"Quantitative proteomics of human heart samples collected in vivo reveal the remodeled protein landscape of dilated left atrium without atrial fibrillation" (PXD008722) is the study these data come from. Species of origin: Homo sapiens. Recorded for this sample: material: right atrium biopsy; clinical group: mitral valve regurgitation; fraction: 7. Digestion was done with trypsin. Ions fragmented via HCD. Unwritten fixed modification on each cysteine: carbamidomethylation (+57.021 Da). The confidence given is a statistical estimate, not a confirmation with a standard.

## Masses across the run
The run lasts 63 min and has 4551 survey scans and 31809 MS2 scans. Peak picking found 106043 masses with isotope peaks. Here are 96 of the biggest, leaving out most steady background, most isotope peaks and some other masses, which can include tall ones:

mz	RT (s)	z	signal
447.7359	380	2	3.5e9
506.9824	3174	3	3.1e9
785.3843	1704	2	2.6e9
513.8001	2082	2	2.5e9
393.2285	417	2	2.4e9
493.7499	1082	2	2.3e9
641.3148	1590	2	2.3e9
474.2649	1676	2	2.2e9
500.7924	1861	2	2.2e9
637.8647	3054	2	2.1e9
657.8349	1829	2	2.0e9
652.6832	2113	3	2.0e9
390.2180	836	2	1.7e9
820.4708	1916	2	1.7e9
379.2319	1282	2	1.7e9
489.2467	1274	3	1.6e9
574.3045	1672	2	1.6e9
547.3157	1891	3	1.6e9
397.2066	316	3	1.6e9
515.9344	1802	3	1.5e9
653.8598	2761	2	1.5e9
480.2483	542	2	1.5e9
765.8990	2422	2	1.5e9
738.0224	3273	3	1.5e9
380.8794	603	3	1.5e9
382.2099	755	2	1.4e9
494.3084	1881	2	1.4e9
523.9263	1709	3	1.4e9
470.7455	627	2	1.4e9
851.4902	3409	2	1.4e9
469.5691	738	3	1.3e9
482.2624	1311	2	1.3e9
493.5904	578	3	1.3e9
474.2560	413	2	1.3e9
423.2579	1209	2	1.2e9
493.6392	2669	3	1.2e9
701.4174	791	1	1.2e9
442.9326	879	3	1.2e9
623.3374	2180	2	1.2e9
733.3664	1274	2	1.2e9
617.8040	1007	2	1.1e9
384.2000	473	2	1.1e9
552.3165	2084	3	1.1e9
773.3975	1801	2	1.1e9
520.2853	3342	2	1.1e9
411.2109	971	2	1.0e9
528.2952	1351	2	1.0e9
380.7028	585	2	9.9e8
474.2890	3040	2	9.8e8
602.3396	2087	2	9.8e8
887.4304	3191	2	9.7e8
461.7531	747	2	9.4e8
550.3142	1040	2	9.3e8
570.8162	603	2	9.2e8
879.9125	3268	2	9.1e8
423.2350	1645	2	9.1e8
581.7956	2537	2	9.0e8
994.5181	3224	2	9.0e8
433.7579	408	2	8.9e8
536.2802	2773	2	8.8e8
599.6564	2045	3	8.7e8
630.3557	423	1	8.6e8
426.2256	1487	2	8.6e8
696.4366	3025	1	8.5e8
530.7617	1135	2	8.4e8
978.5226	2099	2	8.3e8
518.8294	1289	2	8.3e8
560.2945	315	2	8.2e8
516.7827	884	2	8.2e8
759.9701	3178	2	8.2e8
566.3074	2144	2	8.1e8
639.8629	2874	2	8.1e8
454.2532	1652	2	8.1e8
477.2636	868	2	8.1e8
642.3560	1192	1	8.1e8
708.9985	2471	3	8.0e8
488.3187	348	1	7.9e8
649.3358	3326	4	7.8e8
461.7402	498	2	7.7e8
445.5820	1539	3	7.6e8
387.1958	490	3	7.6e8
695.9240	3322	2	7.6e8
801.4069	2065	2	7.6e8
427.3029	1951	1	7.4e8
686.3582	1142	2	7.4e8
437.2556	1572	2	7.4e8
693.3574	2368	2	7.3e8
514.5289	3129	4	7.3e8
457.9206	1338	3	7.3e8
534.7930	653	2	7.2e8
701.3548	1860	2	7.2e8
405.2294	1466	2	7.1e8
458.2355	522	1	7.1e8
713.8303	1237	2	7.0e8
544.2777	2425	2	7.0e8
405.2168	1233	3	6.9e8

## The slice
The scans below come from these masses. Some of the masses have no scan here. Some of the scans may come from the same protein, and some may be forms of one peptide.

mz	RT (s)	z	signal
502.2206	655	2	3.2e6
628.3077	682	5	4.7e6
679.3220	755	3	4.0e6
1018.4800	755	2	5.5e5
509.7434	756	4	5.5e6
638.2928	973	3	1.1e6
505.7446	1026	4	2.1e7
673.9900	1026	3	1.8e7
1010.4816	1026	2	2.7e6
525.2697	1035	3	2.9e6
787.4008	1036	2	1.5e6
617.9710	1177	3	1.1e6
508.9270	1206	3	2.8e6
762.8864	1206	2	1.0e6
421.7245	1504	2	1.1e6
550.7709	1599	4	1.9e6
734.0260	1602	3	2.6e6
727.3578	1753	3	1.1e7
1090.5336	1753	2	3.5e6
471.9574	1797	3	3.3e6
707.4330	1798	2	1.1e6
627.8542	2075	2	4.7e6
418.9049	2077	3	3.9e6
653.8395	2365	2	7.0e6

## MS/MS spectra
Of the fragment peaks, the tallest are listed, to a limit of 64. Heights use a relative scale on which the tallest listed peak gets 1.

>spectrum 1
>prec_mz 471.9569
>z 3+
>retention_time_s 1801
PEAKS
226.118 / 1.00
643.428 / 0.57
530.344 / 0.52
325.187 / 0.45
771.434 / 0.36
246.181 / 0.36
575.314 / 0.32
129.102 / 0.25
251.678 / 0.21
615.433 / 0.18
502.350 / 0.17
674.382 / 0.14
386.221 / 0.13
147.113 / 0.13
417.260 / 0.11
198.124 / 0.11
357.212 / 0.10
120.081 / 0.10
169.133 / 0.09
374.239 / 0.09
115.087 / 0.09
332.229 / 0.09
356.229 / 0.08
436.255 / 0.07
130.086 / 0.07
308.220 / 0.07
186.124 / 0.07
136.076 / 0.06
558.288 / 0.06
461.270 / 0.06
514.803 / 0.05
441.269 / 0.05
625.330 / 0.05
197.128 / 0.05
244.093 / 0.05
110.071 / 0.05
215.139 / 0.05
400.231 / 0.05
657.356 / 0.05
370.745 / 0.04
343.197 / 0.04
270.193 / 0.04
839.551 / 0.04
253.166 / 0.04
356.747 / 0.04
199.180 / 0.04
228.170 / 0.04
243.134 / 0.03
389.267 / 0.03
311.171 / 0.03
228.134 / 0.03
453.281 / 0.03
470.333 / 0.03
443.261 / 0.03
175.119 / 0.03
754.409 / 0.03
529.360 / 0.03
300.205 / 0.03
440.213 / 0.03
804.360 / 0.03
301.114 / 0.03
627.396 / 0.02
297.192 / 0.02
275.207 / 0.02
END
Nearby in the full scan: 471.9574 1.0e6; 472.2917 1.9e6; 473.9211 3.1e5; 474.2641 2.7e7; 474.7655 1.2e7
Explained peaks:
- y1, 147.113
- y2, 275.207
- y3, 332.229
- y4, 461.270
- y5, 575.314
- y6, 674.382
- y7, 771.434
- y7^2+, 386.221
- b2, 270.193
- b3, 417.260
- b4, 530.344
- b5, 643.428
- b6^2+, 370.745
- b7, 839.551
- y1-18, 129.102
- y1-17, 130.086
- y4-18, 443.261
- y5-17, 558.288
- y6-17, 657.356
- y7-17, 754.409
- b2-17, 253.166
- b3-17, 400.231
- a3, 389.267
- a4, 502.350
- a5, 615.433
- internal PV-28, 169.133
- internal GK, 186.124
- internal PV, 197.128
- internal NE, 244.093
- internal NEG, 301.114
- internal PVN, 311.171
- internal PVNE, 440.213
- internal PVNEGK, 625.330
- immonium F, 120.081
Candidate peptides: {"LRFILPVNEGKK": "99%"}

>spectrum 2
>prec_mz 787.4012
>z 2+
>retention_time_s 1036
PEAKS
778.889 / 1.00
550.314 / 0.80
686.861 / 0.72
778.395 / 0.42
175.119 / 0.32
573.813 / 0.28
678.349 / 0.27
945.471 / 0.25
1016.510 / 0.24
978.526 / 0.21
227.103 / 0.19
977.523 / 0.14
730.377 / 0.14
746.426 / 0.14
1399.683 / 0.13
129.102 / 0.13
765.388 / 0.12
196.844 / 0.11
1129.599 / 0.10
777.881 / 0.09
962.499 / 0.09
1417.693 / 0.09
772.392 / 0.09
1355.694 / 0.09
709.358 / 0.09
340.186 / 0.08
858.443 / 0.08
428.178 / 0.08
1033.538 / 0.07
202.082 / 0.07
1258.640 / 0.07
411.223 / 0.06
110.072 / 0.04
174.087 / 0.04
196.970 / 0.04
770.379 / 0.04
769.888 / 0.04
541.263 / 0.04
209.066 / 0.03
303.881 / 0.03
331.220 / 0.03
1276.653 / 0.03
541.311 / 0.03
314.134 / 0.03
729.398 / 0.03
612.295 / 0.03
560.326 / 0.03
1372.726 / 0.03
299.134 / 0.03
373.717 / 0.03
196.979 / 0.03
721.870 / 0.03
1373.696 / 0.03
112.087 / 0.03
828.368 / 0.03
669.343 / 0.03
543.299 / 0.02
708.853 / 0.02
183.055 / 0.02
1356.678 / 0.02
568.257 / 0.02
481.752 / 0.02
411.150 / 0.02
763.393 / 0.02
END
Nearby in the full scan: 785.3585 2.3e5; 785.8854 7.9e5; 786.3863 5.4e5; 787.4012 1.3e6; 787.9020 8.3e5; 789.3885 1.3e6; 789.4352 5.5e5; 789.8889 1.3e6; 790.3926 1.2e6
Explained peaks:
- y1, 175.119
- y2, 331.220
- y4, 560.326
- y6, 746.426
- y8, 962.499
- y8^2+, 481.752
- y9, 1033.538
- y10^2+, 573.813
- y12, 1372.726
- y12^2+, 686.861
- y13^2+, 730.377
- b2, 202.082
- b3, 299.134
- b4, 428.178
- b5, 541.263
- b6, 612.295
- b8, 828.368
- b13, 1399.683
- y4-17, 543.299
- y6-17, 729.398
- y7-17, 858.443
- y8-17, 945.471
- y9-17, 1016.510
- y10-17, 1129.599
- y11-17, 1258.640
- y12-17, 1355.694
- y12-17^2+, 678.349
- y13-17^2+, 721.870
- b4-17, 411.150
- a2, 174.087
- p-18^2+, 778.395
- p-17^2+, 778.889
- internal PE, 227.103
- internal SPE, 314.134
- internal PEL, 340.186
- internal PELA, 411.223
- immonium R-17, 112.087
Candidate peptides: {"NSPELASESVTQRR": "99%"}

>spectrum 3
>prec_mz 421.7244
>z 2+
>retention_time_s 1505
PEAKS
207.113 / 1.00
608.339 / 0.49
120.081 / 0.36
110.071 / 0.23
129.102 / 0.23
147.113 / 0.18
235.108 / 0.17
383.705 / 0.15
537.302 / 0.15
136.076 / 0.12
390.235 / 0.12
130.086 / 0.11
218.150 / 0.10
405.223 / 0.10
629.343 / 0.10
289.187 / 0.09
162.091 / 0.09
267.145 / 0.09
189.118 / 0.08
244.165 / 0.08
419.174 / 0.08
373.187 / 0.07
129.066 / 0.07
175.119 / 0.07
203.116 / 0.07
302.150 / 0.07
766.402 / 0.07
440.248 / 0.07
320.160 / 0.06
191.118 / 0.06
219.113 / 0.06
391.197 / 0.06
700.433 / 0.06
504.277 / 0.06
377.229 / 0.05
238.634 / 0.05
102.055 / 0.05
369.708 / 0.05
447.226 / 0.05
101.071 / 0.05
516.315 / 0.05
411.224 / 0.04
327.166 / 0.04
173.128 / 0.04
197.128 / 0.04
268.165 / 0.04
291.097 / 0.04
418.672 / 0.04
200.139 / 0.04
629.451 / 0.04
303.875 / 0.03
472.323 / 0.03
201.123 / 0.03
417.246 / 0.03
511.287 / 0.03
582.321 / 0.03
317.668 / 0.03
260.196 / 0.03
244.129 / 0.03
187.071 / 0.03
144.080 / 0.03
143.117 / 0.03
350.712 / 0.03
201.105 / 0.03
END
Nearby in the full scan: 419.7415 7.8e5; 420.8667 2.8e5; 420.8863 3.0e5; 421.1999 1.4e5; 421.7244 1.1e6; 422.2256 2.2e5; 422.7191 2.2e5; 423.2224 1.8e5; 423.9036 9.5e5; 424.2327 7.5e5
Explained peaks:
- y1, 147.113
- y2, 218.150
- y3, 289.187
- y4, 390.235
- y5, 537.302
- y6, 608.339
- b2, 235.108
- y1-18, 129.102
- y1-17, 130.086
- y2-18, 200.139
- y2-17, 201.123
- a2, 207.113
- internal FA-28, 191.118
- internal FA, 219.113
- internal TAA, 244.129
- internal AFT-18, 302.150
- internal AFT, 320.160
- internal AFTA, 391.197
- immonium F, 120.081
Candidate peptides: {"SFAFTAAK": "99%"}

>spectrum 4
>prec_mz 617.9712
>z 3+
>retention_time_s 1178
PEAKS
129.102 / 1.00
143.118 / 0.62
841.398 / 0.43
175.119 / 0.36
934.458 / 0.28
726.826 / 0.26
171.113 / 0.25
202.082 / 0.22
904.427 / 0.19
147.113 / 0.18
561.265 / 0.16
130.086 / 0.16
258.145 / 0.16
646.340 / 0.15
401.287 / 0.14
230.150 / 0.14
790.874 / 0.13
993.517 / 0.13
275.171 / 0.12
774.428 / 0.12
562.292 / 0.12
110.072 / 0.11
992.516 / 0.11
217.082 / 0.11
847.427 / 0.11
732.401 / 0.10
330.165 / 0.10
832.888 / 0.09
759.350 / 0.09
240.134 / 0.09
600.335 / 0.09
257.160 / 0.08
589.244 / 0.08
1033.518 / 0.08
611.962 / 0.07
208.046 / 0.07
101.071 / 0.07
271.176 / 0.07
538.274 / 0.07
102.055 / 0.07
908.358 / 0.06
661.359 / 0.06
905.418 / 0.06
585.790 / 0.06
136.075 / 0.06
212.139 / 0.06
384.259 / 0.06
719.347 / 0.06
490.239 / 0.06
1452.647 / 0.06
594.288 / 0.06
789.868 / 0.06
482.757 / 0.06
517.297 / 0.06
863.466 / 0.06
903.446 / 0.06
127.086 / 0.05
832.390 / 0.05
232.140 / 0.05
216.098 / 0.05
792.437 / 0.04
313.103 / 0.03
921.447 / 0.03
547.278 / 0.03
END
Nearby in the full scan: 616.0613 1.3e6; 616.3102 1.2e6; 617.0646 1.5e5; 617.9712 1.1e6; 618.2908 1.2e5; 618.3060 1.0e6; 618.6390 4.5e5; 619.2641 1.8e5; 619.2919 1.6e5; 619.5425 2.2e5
Explained peaks:
- y1, 147.113
- y2, 275.171
- y4, 517.297
- y5, 646.340
- y6, 774.428
- y7^2+, 482.757
- y8^2+, 547.278
- y11, 1452.647
- y11^2+, 726.826
- y12^2+, 790.874
- y13^2+, 841.398
- y13^3+, 561.265
- y14^3+, 594.288
- b2, 171.113
- b5^2+, 258.145
- b7, 759.350
- y1-18, 129.102
- y1-17, 130.086
- y2-18, 257.160
- y8-18^2+, 538.274
- y13-18^2+, 832.390
- y13-17^2+, 832.888
- a2, 143.118
- p-18^3+, 611.962
- immonium Q, 101.071
- immonium E, 102.055
Candidate peptides: {"AVTKDEDEW(kyn)KELEQK": "90%"}

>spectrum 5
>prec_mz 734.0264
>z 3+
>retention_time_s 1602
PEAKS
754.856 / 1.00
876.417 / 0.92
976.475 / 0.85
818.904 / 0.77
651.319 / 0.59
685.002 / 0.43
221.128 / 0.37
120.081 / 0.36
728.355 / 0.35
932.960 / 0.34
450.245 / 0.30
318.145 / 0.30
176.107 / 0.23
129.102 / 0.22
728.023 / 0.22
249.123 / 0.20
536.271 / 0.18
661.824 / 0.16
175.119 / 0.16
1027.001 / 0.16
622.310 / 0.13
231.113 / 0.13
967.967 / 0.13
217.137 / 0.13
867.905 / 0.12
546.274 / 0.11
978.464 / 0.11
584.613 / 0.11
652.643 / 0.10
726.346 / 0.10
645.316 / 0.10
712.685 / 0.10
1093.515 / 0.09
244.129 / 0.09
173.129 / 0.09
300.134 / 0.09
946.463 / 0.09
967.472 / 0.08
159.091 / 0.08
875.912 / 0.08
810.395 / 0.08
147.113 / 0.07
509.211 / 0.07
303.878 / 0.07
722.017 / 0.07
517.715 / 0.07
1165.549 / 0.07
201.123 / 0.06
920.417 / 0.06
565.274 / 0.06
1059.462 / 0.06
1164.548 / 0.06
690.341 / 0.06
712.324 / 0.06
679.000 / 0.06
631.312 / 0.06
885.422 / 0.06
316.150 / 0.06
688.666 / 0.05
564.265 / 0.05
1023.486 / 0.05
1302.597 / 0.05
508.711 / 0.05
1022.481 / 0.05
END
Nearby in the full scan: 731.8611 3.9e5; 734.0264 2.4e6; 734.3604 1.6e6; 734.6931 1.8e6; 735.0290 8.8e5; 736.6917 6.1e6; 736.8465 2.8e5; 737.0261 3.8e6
Explained peaks:
- y1, 175.119
- y3, 450.245
- y4, 565.274
- y11^2+, 661.824
- y12^2+, 726.346
- y13^2+, 754.856
- y14^2+, 818.904
- y15^2+, 876.417
- y16^2+, 932.960
- y16^3+, 622.310
- y17^2+, 976.475
- y17^3+, 651.319
- y18^2+, 1027.001
- y18^3+, 685.002
- b2, 249.123
- b5, 564.265
- b16^2+, 875.912
- y7-17, 920.417
- y14-17^2+, 810.395
- y15-17^2+, 867.905
- y17-18^2+, 967.472
- y17-17^2+, 967.967
- b2-18, 231.113
- b3-18, 318.145
- a2, 221.128
- a5, 536.271
- p-18^3+, 728.023
- p-17^3+, 728.355
- internal SL-28, 173.129
- internal SL, 201.123
- internal DK, 244.129
- internal SLD, 316.150
- immonium F, 120.081
Candidate peptides: {"FTSLDKGENGTLSREDFQR": "99%"}

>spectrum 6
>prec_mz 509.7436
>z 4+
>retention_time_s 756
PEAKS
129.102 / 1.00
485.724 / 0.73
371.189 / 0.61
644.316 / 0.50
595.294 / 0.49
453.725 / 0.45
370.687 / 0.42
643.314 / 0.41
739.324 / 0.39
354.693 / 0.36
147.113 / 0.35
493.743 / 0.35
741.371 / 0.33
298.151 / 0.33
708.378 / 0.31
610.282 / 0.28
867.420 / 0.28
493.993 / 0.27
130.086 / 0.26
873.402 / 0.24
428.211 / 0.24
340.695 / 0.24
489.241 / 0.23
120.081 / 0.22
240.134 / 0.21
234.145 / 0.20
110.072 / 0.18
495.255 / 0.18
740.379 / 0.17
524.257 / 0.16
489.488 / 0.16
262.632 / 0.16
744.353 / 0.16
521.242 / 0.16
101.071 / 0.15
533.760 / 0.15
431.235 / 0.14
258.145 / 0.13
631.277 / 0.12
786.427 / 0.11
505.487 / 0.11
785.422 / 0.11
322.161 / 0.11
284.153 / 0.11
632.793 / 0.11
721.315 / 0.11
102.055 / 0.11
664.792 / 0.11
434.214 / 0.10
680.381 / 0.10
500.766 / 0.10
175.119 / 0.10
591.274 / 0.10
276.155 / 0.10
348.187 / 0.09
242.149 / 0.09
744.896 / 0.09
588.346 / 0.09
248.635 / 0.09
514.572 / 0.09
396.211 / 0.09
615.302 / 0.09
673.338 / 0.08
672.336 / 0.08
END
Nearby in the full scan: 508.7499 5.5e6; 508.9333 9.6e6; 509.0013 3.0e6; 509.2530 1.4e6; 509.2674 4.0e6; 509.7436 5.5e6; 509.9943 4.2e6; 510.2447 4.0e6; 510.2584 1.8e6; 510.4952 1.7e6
Explained peaks:
- y1, 147.113
- y2, 234.145
- y3, 348.187
- y4, 495.255
- y5, 610.282
- y6, 739.324
- y7, 867.420
- y7^2+, 434.214
- y9^2+, 533.760
- y10^2+, 591.274
- y11^2+, 664.792
- b4, 524.257
- b4^2+, 262.632
- b5, 595.294
- b5^2+, 298.151
- b6, 708.378
- b6^2+, 354.693
- b7^2+, 428.211
- b8^2+, 485.724
- b9^2+, 521.242
- b13^3+, 514.572
- y1-18, 129.102
- y1-17, 130.086
- y6-18, 721.315
- y8-18^2+, 489.241
- y11-64^2+, 632.793
- b2-18, 276.155
- a6, 680.381
- p-64^4+, 493.743
- p-17^4+, 505.487
- internal KE-18, 240.134
- internal KE, 258.145
- immonium Q, 101.071
- immonium E, 102.055
- immonium H, 110.072
- immonium F, 120.081
- p-64^4+ iso1, 493.993
Candidate peptides: {"HRTEALM(ox)DAQKEDFNSK": "99%"}

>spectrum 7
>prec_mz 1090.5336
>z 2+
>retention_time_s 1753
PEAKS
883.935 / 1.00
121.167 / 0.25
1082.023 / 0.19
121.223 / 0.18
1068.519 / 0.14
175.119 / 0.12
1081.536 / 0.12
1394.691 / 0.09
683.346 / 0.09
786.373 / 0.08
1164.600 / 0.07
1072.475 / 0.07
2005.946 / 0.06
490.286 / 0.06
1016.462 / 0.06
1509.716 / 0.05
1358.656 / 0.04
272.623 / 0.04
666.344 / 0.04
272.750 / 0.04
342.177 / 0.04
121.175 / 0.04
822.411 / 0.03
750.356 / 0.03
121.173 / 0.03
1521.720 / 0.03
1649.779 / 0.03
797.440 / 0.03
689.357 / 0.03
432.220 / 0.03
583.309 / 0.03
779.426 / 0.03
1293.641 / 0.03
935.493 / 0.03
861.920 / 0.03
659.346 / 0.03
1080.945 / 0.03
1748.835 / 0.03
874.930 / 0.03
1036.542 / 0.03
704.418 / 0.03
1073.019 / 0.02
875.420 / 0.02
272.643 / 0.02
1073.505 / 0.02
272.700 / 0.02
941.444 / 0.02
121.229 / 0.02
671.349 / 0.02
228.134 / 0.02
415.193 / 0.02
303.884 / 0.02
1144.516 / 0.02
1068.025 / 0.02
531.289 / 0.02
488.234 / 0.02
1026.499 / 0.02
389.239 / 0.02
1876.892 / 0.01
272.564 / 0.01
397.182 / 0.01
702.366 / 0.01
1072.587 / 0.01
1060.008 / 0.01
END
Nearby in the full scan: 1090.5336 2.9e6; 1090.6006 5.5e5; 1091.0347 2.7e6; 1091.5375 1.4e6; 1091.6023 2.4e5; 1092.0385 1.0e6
Explained peaks:
- y1, 175.119
- y3, 432.220
- y4, 531.289
- y5, 659.346
- y6, 822.411
- y7, 935.493
- y8, 1036.542
- y9, 1164.600
- y10, 1293.641
- y11, 1394.691
- y12, 1509.716
- y14^2+, 883.935
- y15^2+, 941.444
- y17^2+, 1026.499
- b3, 228.134
- b7, 671.349
- b8, 786.373
- b10, 1016.462
- b11, 1144.516
- b13, 1358.656
- b14, 1521.720
- b15, 1649.779
- b16, 1748.835
- b16^2+, 874.930
- b17, 1876.892
- b18, 2005.946
- y3-17, 415.193
- y14-17^2+, 875.420
- p-18^2+, 1081.536
- p-17^2+, 1082.023
Candidate peptides: {"GAVADTRDTEQTLYQVQER": "99%"}

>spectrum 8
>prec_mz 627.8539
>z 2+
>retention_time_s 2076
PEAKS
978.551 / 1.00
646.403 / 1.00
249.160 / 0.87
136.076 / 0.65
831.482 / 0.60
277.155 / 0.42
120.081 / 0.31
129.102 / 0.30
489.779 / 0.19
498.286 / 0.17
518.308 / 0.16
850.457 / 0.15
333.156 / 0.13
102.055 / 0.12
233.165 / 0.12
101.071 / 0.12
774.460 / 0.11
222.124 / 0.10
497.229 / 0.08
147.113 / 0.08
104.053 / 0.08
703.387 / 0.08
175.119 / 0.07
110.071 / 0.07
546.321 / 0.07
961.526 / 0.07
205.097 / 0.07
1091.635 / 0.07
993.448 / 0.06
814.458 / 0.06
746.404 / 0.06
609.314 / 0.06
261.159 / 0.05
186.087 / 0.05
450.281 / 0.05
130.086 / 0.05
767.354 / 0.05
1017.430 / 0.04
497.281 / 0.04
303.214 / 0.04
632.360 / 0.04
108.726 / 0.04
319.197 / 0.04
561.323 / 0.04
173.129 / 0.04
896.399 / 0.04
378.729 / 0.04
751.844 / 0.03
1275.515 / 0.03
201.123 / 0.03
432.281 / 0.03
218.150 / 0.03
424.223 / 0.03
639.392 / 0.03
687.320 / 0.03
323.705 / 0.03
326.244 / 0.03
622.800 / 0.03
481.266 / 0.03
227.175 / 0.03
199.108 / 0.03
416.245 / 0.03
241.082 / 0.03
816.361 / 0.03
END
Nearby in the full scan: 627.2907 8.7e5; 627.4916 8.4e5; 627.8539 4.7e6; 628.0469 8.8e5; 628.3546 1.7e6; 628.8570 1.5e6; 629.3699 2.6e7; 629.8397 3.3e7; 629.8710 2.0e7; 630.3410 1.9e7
Explained peaks:
- y1, 147.113
- y2, 303.214
- y3, 450.281
- y5, 646.403
- y5^2+, 323.705
- y6, 774.460
- y7, 831.482
- y7^2+, 416.245
- y8, 978.551
- y8^2+, 489.779
- y9, 1091.635
- y9^2+, 546.321
- b2, 277.155
- b3, 424.223
- y1-18, 129.102
- y1-17, 130.086
- y7-17, 814.458
- y8-17, 961.526
- y8-17^2+, 481.266
- a2, 249.160
- internal GQ, 186.087
- internal FG, 205.097
- internal LF-28, 233.165
- internal LF, 261.159
- internal FGQ, 333.156
- immonium Q, 101.071
- immonium F, 120.081
- immonium Y, 136.076
Candidate peptides: {"YLFGQPVFRK": "99%"}

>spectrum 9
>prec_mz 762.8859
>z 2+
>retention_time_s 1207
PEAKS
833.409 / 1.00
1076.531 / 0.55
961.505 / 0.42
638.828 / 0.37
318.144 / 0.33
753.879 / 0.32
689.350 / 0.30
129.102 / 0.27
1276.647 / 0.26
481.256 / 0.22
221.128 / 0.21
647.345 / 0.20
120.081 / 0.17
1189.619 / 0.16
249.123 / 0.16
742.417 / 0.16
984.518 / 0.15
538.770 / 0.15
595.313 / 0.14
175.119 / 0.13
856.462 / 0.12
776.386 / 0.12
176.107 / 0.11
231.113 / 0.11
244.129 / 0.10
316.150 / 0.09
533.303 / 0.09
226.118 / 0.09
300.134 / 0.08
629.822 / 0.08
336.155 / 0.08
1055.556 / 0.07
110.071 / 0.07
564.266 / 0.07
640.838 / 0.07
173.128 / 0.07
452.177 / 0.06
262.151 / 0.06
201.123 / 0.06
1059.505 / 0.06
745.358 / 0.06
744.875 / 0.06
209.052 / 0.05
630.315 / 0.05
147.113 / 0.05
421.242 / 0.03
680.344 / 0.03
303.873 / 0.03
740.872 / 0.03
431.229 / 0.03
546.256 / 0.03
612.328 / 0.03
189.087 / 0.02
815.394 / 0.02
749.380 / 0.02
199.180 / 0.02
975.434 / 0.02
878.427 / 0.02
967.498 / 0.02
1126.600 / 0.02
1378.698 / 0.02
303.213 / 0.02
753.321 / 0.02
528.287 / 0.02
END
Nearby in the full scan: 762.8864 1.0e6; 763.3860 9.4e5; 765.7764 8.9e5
Relative to scan 5, the neutral mass is about 675.30 Da lighter. Recurring here: that scan's b2, b5 and y1. Moved by the same mass, divided by the ion's charge: scan 5's y14^2+ to 481.256 (y9^2+ here), y15^2+ to 538.770 (y10^2+ here), y16^2+ to 595.313 (y11^2+ here), y17^2+ to 638.828 (y12^2+ here), y18^2+ to 689.350 (y13^2+ here).
Explained peaks:
- y1, 175.119
- y2, 262.151
- y5, 533.303
- y6, 647.345
- y7, 776.386
- y8, 833.409
- y9, 961.505
- y9^2+, 481.256
- y10, 1076.531
- y10^2+, 538.770
- y11, 1189.619
- y11^2+, 595.313
- y12, 1276.647
- y12^2+, 638.828
- y13^2+, 689.350
- b2, 249.123
- b3, 336.155
- b5, 564.266
- b7, 749.380
- b8, 878.427
- y6-17, 630.315
- y8-18, 815.394
- y10-17, 1059.505
- y12-18^2+, 629.822
- y13-18^2+, 680.344
- b2-18, 231.113
- b3-18, 318.144
- b4-18, 431.229
- b5-18, 546.256
- b9-17, 975.434
- a2, 221.128
- p-18^2+, 753.879
- internal SL-28, 173.128
- internal TS, 189.087
- internal SL, 201.123
- internal DK, 244.129
- internal SLD, 316.150
- immonium F, 120.081
Candidate peptides: {"FTSLDKGENGTLSR": "99%"}

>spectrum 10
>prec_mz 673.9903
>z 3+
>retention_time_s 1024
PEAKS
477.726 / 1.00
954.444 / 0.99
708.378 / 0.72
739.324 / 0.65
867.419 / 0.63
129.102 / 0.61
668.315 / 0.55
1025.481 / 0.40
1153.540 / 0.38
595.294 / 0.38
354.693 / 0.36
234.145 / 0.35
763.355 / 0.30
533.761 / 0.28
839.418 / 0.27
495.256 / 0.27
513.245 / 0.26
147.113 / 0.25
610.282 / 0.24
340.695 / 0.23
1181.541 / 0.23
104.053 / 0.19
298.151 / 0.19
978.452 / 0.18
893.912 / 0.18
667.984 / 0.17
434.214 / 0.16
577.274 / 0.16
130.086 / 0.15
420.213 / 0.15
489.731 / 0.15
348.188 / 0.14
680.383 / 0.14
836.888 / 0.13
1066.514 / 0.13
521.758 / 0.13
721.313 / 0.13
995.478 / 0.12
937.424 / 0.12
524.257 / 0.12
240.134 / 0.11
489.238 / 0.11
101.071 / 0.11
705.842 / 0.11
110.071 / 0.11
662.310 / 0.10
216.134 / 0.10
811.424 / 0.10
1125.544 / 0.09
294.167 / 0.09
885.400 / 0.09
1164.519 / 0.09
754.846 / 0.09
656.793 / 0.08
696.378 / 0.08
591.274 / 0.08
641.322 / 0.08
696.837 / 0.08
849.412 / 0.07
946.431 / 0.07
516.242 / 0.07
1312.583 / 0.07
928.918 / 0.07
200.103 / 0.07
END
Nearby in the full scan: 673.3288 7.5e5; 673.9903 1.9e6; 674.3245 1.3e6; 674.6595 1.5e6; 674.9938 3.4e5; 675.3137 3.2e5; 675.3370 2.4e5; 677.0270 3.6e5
Relative to scan 6, the neutral mass is about 16.00 Da lighter. Shared peaks include scan 6's y3, y4, y5, y6, y7, y7^2+, y9^2+ and y10^2+. Shifted by that mass, divided by the ion's charge: scan 6's b7^2+ to 420.213, b8^2+ to 477.726, b9^2+ to 513.245, y11^2+ to 656.793.
Explained peaks:
- y1, 147.113
- y2, 234.145
- y3, 348.188
- y4, 495.256
- y5, 610.282
- y6, 739.324
- y7, 867.419
- y7^2+, 434.214
- y8, 995.478
- y9, 1066.514
- y9^2+, 533.761
- y10, 1181.541
- y10^2+, 591.274
- y11, 1312.583
- y11^2+, 656.793
- b2, 294.167
- b4, 524.257
- b5, 595.294
- b5^2+, 298.151
- b6, 708.378
- b6^2+, 354.693
- b7, 839.418
- b7^2+, 420.213
- b8, 954.444
- b8^2+, 477.726
- b9, 1025.481
- b9^2+, 513.245
- b10, 1153.540
- b10^2+, 577.274
- b11^2+, 641.322
- b12^2+, 705.842
- b13^2+, 763.355
- b14^2+, 836.888
- b15^2+, 893.912
- b16^2+, 937.424
- y1-18, 129.102
- y1-17, 130.086
- y2-18, 216.134
- y6-18, 721.313
- y7-18, 849.412
- y8-17, 978.452
- y8-18^2+, 489.238
- y8-17^2+, 489.731
- y10-17, 1164.519
- b12-18^2+, 696.837
- b13-17^2+, 754.846
- b15-17^2+, 885.400
- b16-17^2+, 928.918
- a6, 680.383
- a7, 811.424
- a10, 1125.544
- p-18^3+, 667.984
- p-17^3+, 668.315
- internal AQ, 200.103
- immonium Q, 101.071
- immonium M, 104.053
- immonium H, 110.071
Candidate peptides: {"HRTEALMDAQKEDFNSK": "99%"}

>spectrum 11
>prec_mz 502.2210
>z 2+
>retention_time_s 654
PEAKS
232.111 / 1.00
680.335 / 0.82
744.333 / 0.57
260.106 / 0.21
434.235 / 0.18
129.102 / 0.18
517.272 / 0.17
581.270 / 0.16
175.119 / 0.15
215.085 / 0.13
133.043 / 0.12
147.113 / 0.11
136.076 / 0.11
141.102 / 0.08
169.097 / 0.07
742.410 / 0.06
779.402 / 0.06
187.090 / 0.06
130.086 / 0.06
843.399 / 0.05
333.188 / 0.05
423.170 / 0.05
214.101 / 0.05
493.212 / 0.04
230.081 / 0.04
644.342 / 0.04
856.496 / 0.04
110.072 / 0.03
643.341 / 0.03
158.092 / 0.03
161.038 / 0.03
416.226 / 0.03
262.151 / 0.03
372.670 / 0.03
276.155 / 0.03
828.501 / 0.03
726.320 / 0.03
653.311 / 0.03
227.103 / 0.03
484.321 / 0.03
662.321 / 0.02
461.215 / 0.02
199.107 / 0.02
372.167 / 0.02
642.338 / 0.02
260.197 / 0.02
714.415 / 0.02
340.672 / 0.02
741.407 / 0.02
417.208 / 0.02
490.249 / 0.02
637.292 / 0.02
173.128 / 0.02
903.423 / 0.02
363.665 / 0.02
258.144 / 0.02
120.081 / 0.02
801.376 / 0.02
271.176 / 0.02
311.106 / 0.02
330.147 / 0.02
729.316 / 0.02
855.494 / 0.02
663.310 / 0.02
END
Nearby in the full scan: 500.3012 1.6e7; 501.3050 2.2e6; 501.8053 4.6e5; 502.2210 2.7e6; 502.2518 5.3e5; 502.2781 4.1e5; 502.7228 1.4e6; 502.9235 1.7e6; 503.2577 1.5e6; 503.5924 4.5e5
Explained peaks:
- y1, 175.119
- y2, 262.151
- y3, 333.188
- y4, 434.235
- y5, 581.270
- y6, 744.333
- y6^2+, 372.670
- y7, 843.399
- b2, 260.106
- b3, 423.170
- y1-17, 158.092
- y4-18, 416.226
- y4-17, 417.208
- y5-64, 517.272
- y6-64, 680.335
- y6-18, 726.320
- y6-64^2+, 340.672
- y6-18^2+, 363.665
- y7-64, 779.402
- a1, 133.043
- a2, 232.111
- p-18^2+, 493.212
- internal YM(ox), 311.106
- immonium Y, 136.076
Candidate peptides: {"CVYM(ox)TASR": "99%"}

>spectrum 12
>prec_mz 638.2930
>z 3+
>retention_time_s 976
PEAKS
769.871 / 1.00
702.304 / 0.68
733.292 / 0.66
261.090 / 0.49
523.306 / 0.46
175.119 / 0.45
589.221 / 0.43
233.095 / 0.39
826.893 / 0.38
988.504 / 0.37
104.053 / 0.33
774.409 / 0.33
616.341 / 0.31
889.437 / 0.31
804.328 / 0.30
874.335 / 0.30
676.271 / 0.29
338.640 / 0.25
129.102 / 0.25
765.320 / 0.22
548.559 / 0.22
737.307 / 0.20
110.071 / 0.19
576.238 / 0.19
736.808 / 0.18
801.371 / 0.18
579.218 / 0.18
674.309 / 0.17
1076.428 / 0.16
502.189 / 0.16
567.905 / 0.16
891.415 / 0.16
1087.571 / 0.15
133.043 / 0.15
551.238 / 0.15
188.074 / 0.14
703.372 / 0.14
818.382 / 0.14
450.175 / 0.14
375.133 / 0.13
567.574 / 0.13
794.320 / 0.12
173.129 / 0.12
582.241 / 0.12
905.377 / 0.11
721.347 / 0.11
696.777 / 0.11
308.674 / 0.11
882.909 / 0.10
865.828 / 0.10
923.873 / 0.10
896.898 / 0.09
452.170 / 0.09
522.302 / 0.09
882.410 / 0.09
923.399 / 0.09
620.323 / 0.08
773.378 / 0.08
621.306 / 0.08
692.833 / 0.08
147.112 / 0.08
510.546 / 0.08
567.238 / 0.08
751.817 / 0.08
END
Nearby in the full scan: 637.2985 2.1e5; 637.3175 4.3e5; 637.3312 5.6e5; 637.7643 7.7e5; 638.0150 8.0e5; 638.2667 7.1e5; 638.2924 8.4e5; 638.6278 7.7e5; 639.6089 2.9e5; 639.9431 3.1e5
Explained peaks:
- y1, 147.112
- y5, 616.341
- y5^2+, 308.674
- y6, 703.372
- y7, 774.409
- y8, 889.437
- y9, 988.504
- y10, 1087.571
- y12^2+, 692.833
- y13^2+, 721.347
- y14^2+, 769.871
- y15^2+, 826.893
- y16^2+, 891.415
- b2, 261.090
- b3, 375.133
- y1-18, 129.102
- y15-17^2+, 818.382
- y16-18^2+, 882.410
- y16-17^2+, 882.909
- a2, 233.095
- internal PGCH, 452.170
- internal PGCHV, 551.238
- immonium M, 104.053
- immonium H, 110.071
- immonium C(cam), 133.043
Candidate peptides: {"MENPGCHVVDASPSREK": "99%"}
Likely co-fragmented peptide: DRDDSLVCDCRHNTAGPECDR (4+, m/z 637.76): y1 175.119, y3 450.175, b4 502.189, y4 579.218, b5 589.221, y5 676.271, b6 702.304, y6 733.292, b7 801.371, y7 804.328, y8 905.377, b9 1076.428

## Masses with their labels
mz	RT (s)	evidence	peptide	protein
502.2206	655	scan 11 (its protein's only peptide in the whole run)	CVYM(ox)TASR	MRC2 (rests on one peptide)
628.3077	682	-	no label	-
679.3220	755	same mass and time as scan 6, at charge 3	HRTEALM(ox)DAQKEDFNSK	LAMB2
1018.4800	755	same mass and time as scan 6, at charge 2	HRTEALM(ox)DAQKEDFNSK	LAMB2
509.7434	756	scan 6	HRTEALM(ox)DAQKEDFNSK	LAMB2
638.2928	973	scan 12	MENPGCHVVDASPSREK	CMPK2
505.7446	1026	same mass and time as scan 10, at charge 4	HRTEALMDAQKEDFNSK	LAMB2
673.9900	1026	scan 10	HRTEALMDAQKEDFNSK	LAMB2
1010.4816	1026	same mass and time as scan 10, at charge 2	HRTEALMDAQKEDFNSK	LAMB2
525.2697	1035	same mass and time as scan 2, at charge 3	NSPELASESVTQRR	SVIL
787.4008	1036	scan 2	NSPELASESVTQRR	SVIL
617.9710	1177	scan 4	AVTKDEDEW(kyn)KELEQK	CDV3
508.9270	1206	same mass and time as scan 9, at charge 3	FTSLDKGENGTLSR	CHP1
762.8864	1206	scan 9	FTSLDKGENGTLSR	CHP1
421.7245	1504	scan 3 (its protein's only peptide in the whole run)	SFAFTAAK	CTIF (rests on one peptide)
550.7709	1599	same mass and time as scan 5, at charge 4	FTSLDKGENGTLSREDFQR	CHP1
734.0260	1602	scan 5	FTSLDKGENGTLSREDFQR	CHP1
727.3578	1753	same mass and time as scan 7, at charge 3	GAVADTRDTEQTLYQVQER	LAMB2
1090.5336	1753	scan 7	GAVADTRDTEQTLYQVQER	LAMB2
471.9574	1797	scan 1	LRFILPVNEGKK	SBDS
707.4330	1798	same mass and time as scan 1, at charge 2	LRFILPVNEGKK	SBDS
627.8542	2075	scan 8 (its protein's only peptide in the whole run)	YLFGQPVFRK	SLC8A1 (rests on one peptide)
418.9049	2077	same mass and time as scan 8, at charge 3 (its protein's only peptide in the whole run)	YLFGQPVFRK	SLC8A1 (rests on one peptide)
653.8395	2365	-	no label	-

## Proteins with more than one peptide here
- Scans 5 and 9: 2 peptides of Calcineurin B homologous protein 1 (CHP1, Q99653). These scans cover residues 35-53 of its 195 residues.
- Scans 6, 7 and 10: 2 peptides of Laminin subunit beta-2 (LAMB2, P55268). These scans cover residues 1366-1382 and 1627-1645 of its 1798 residues.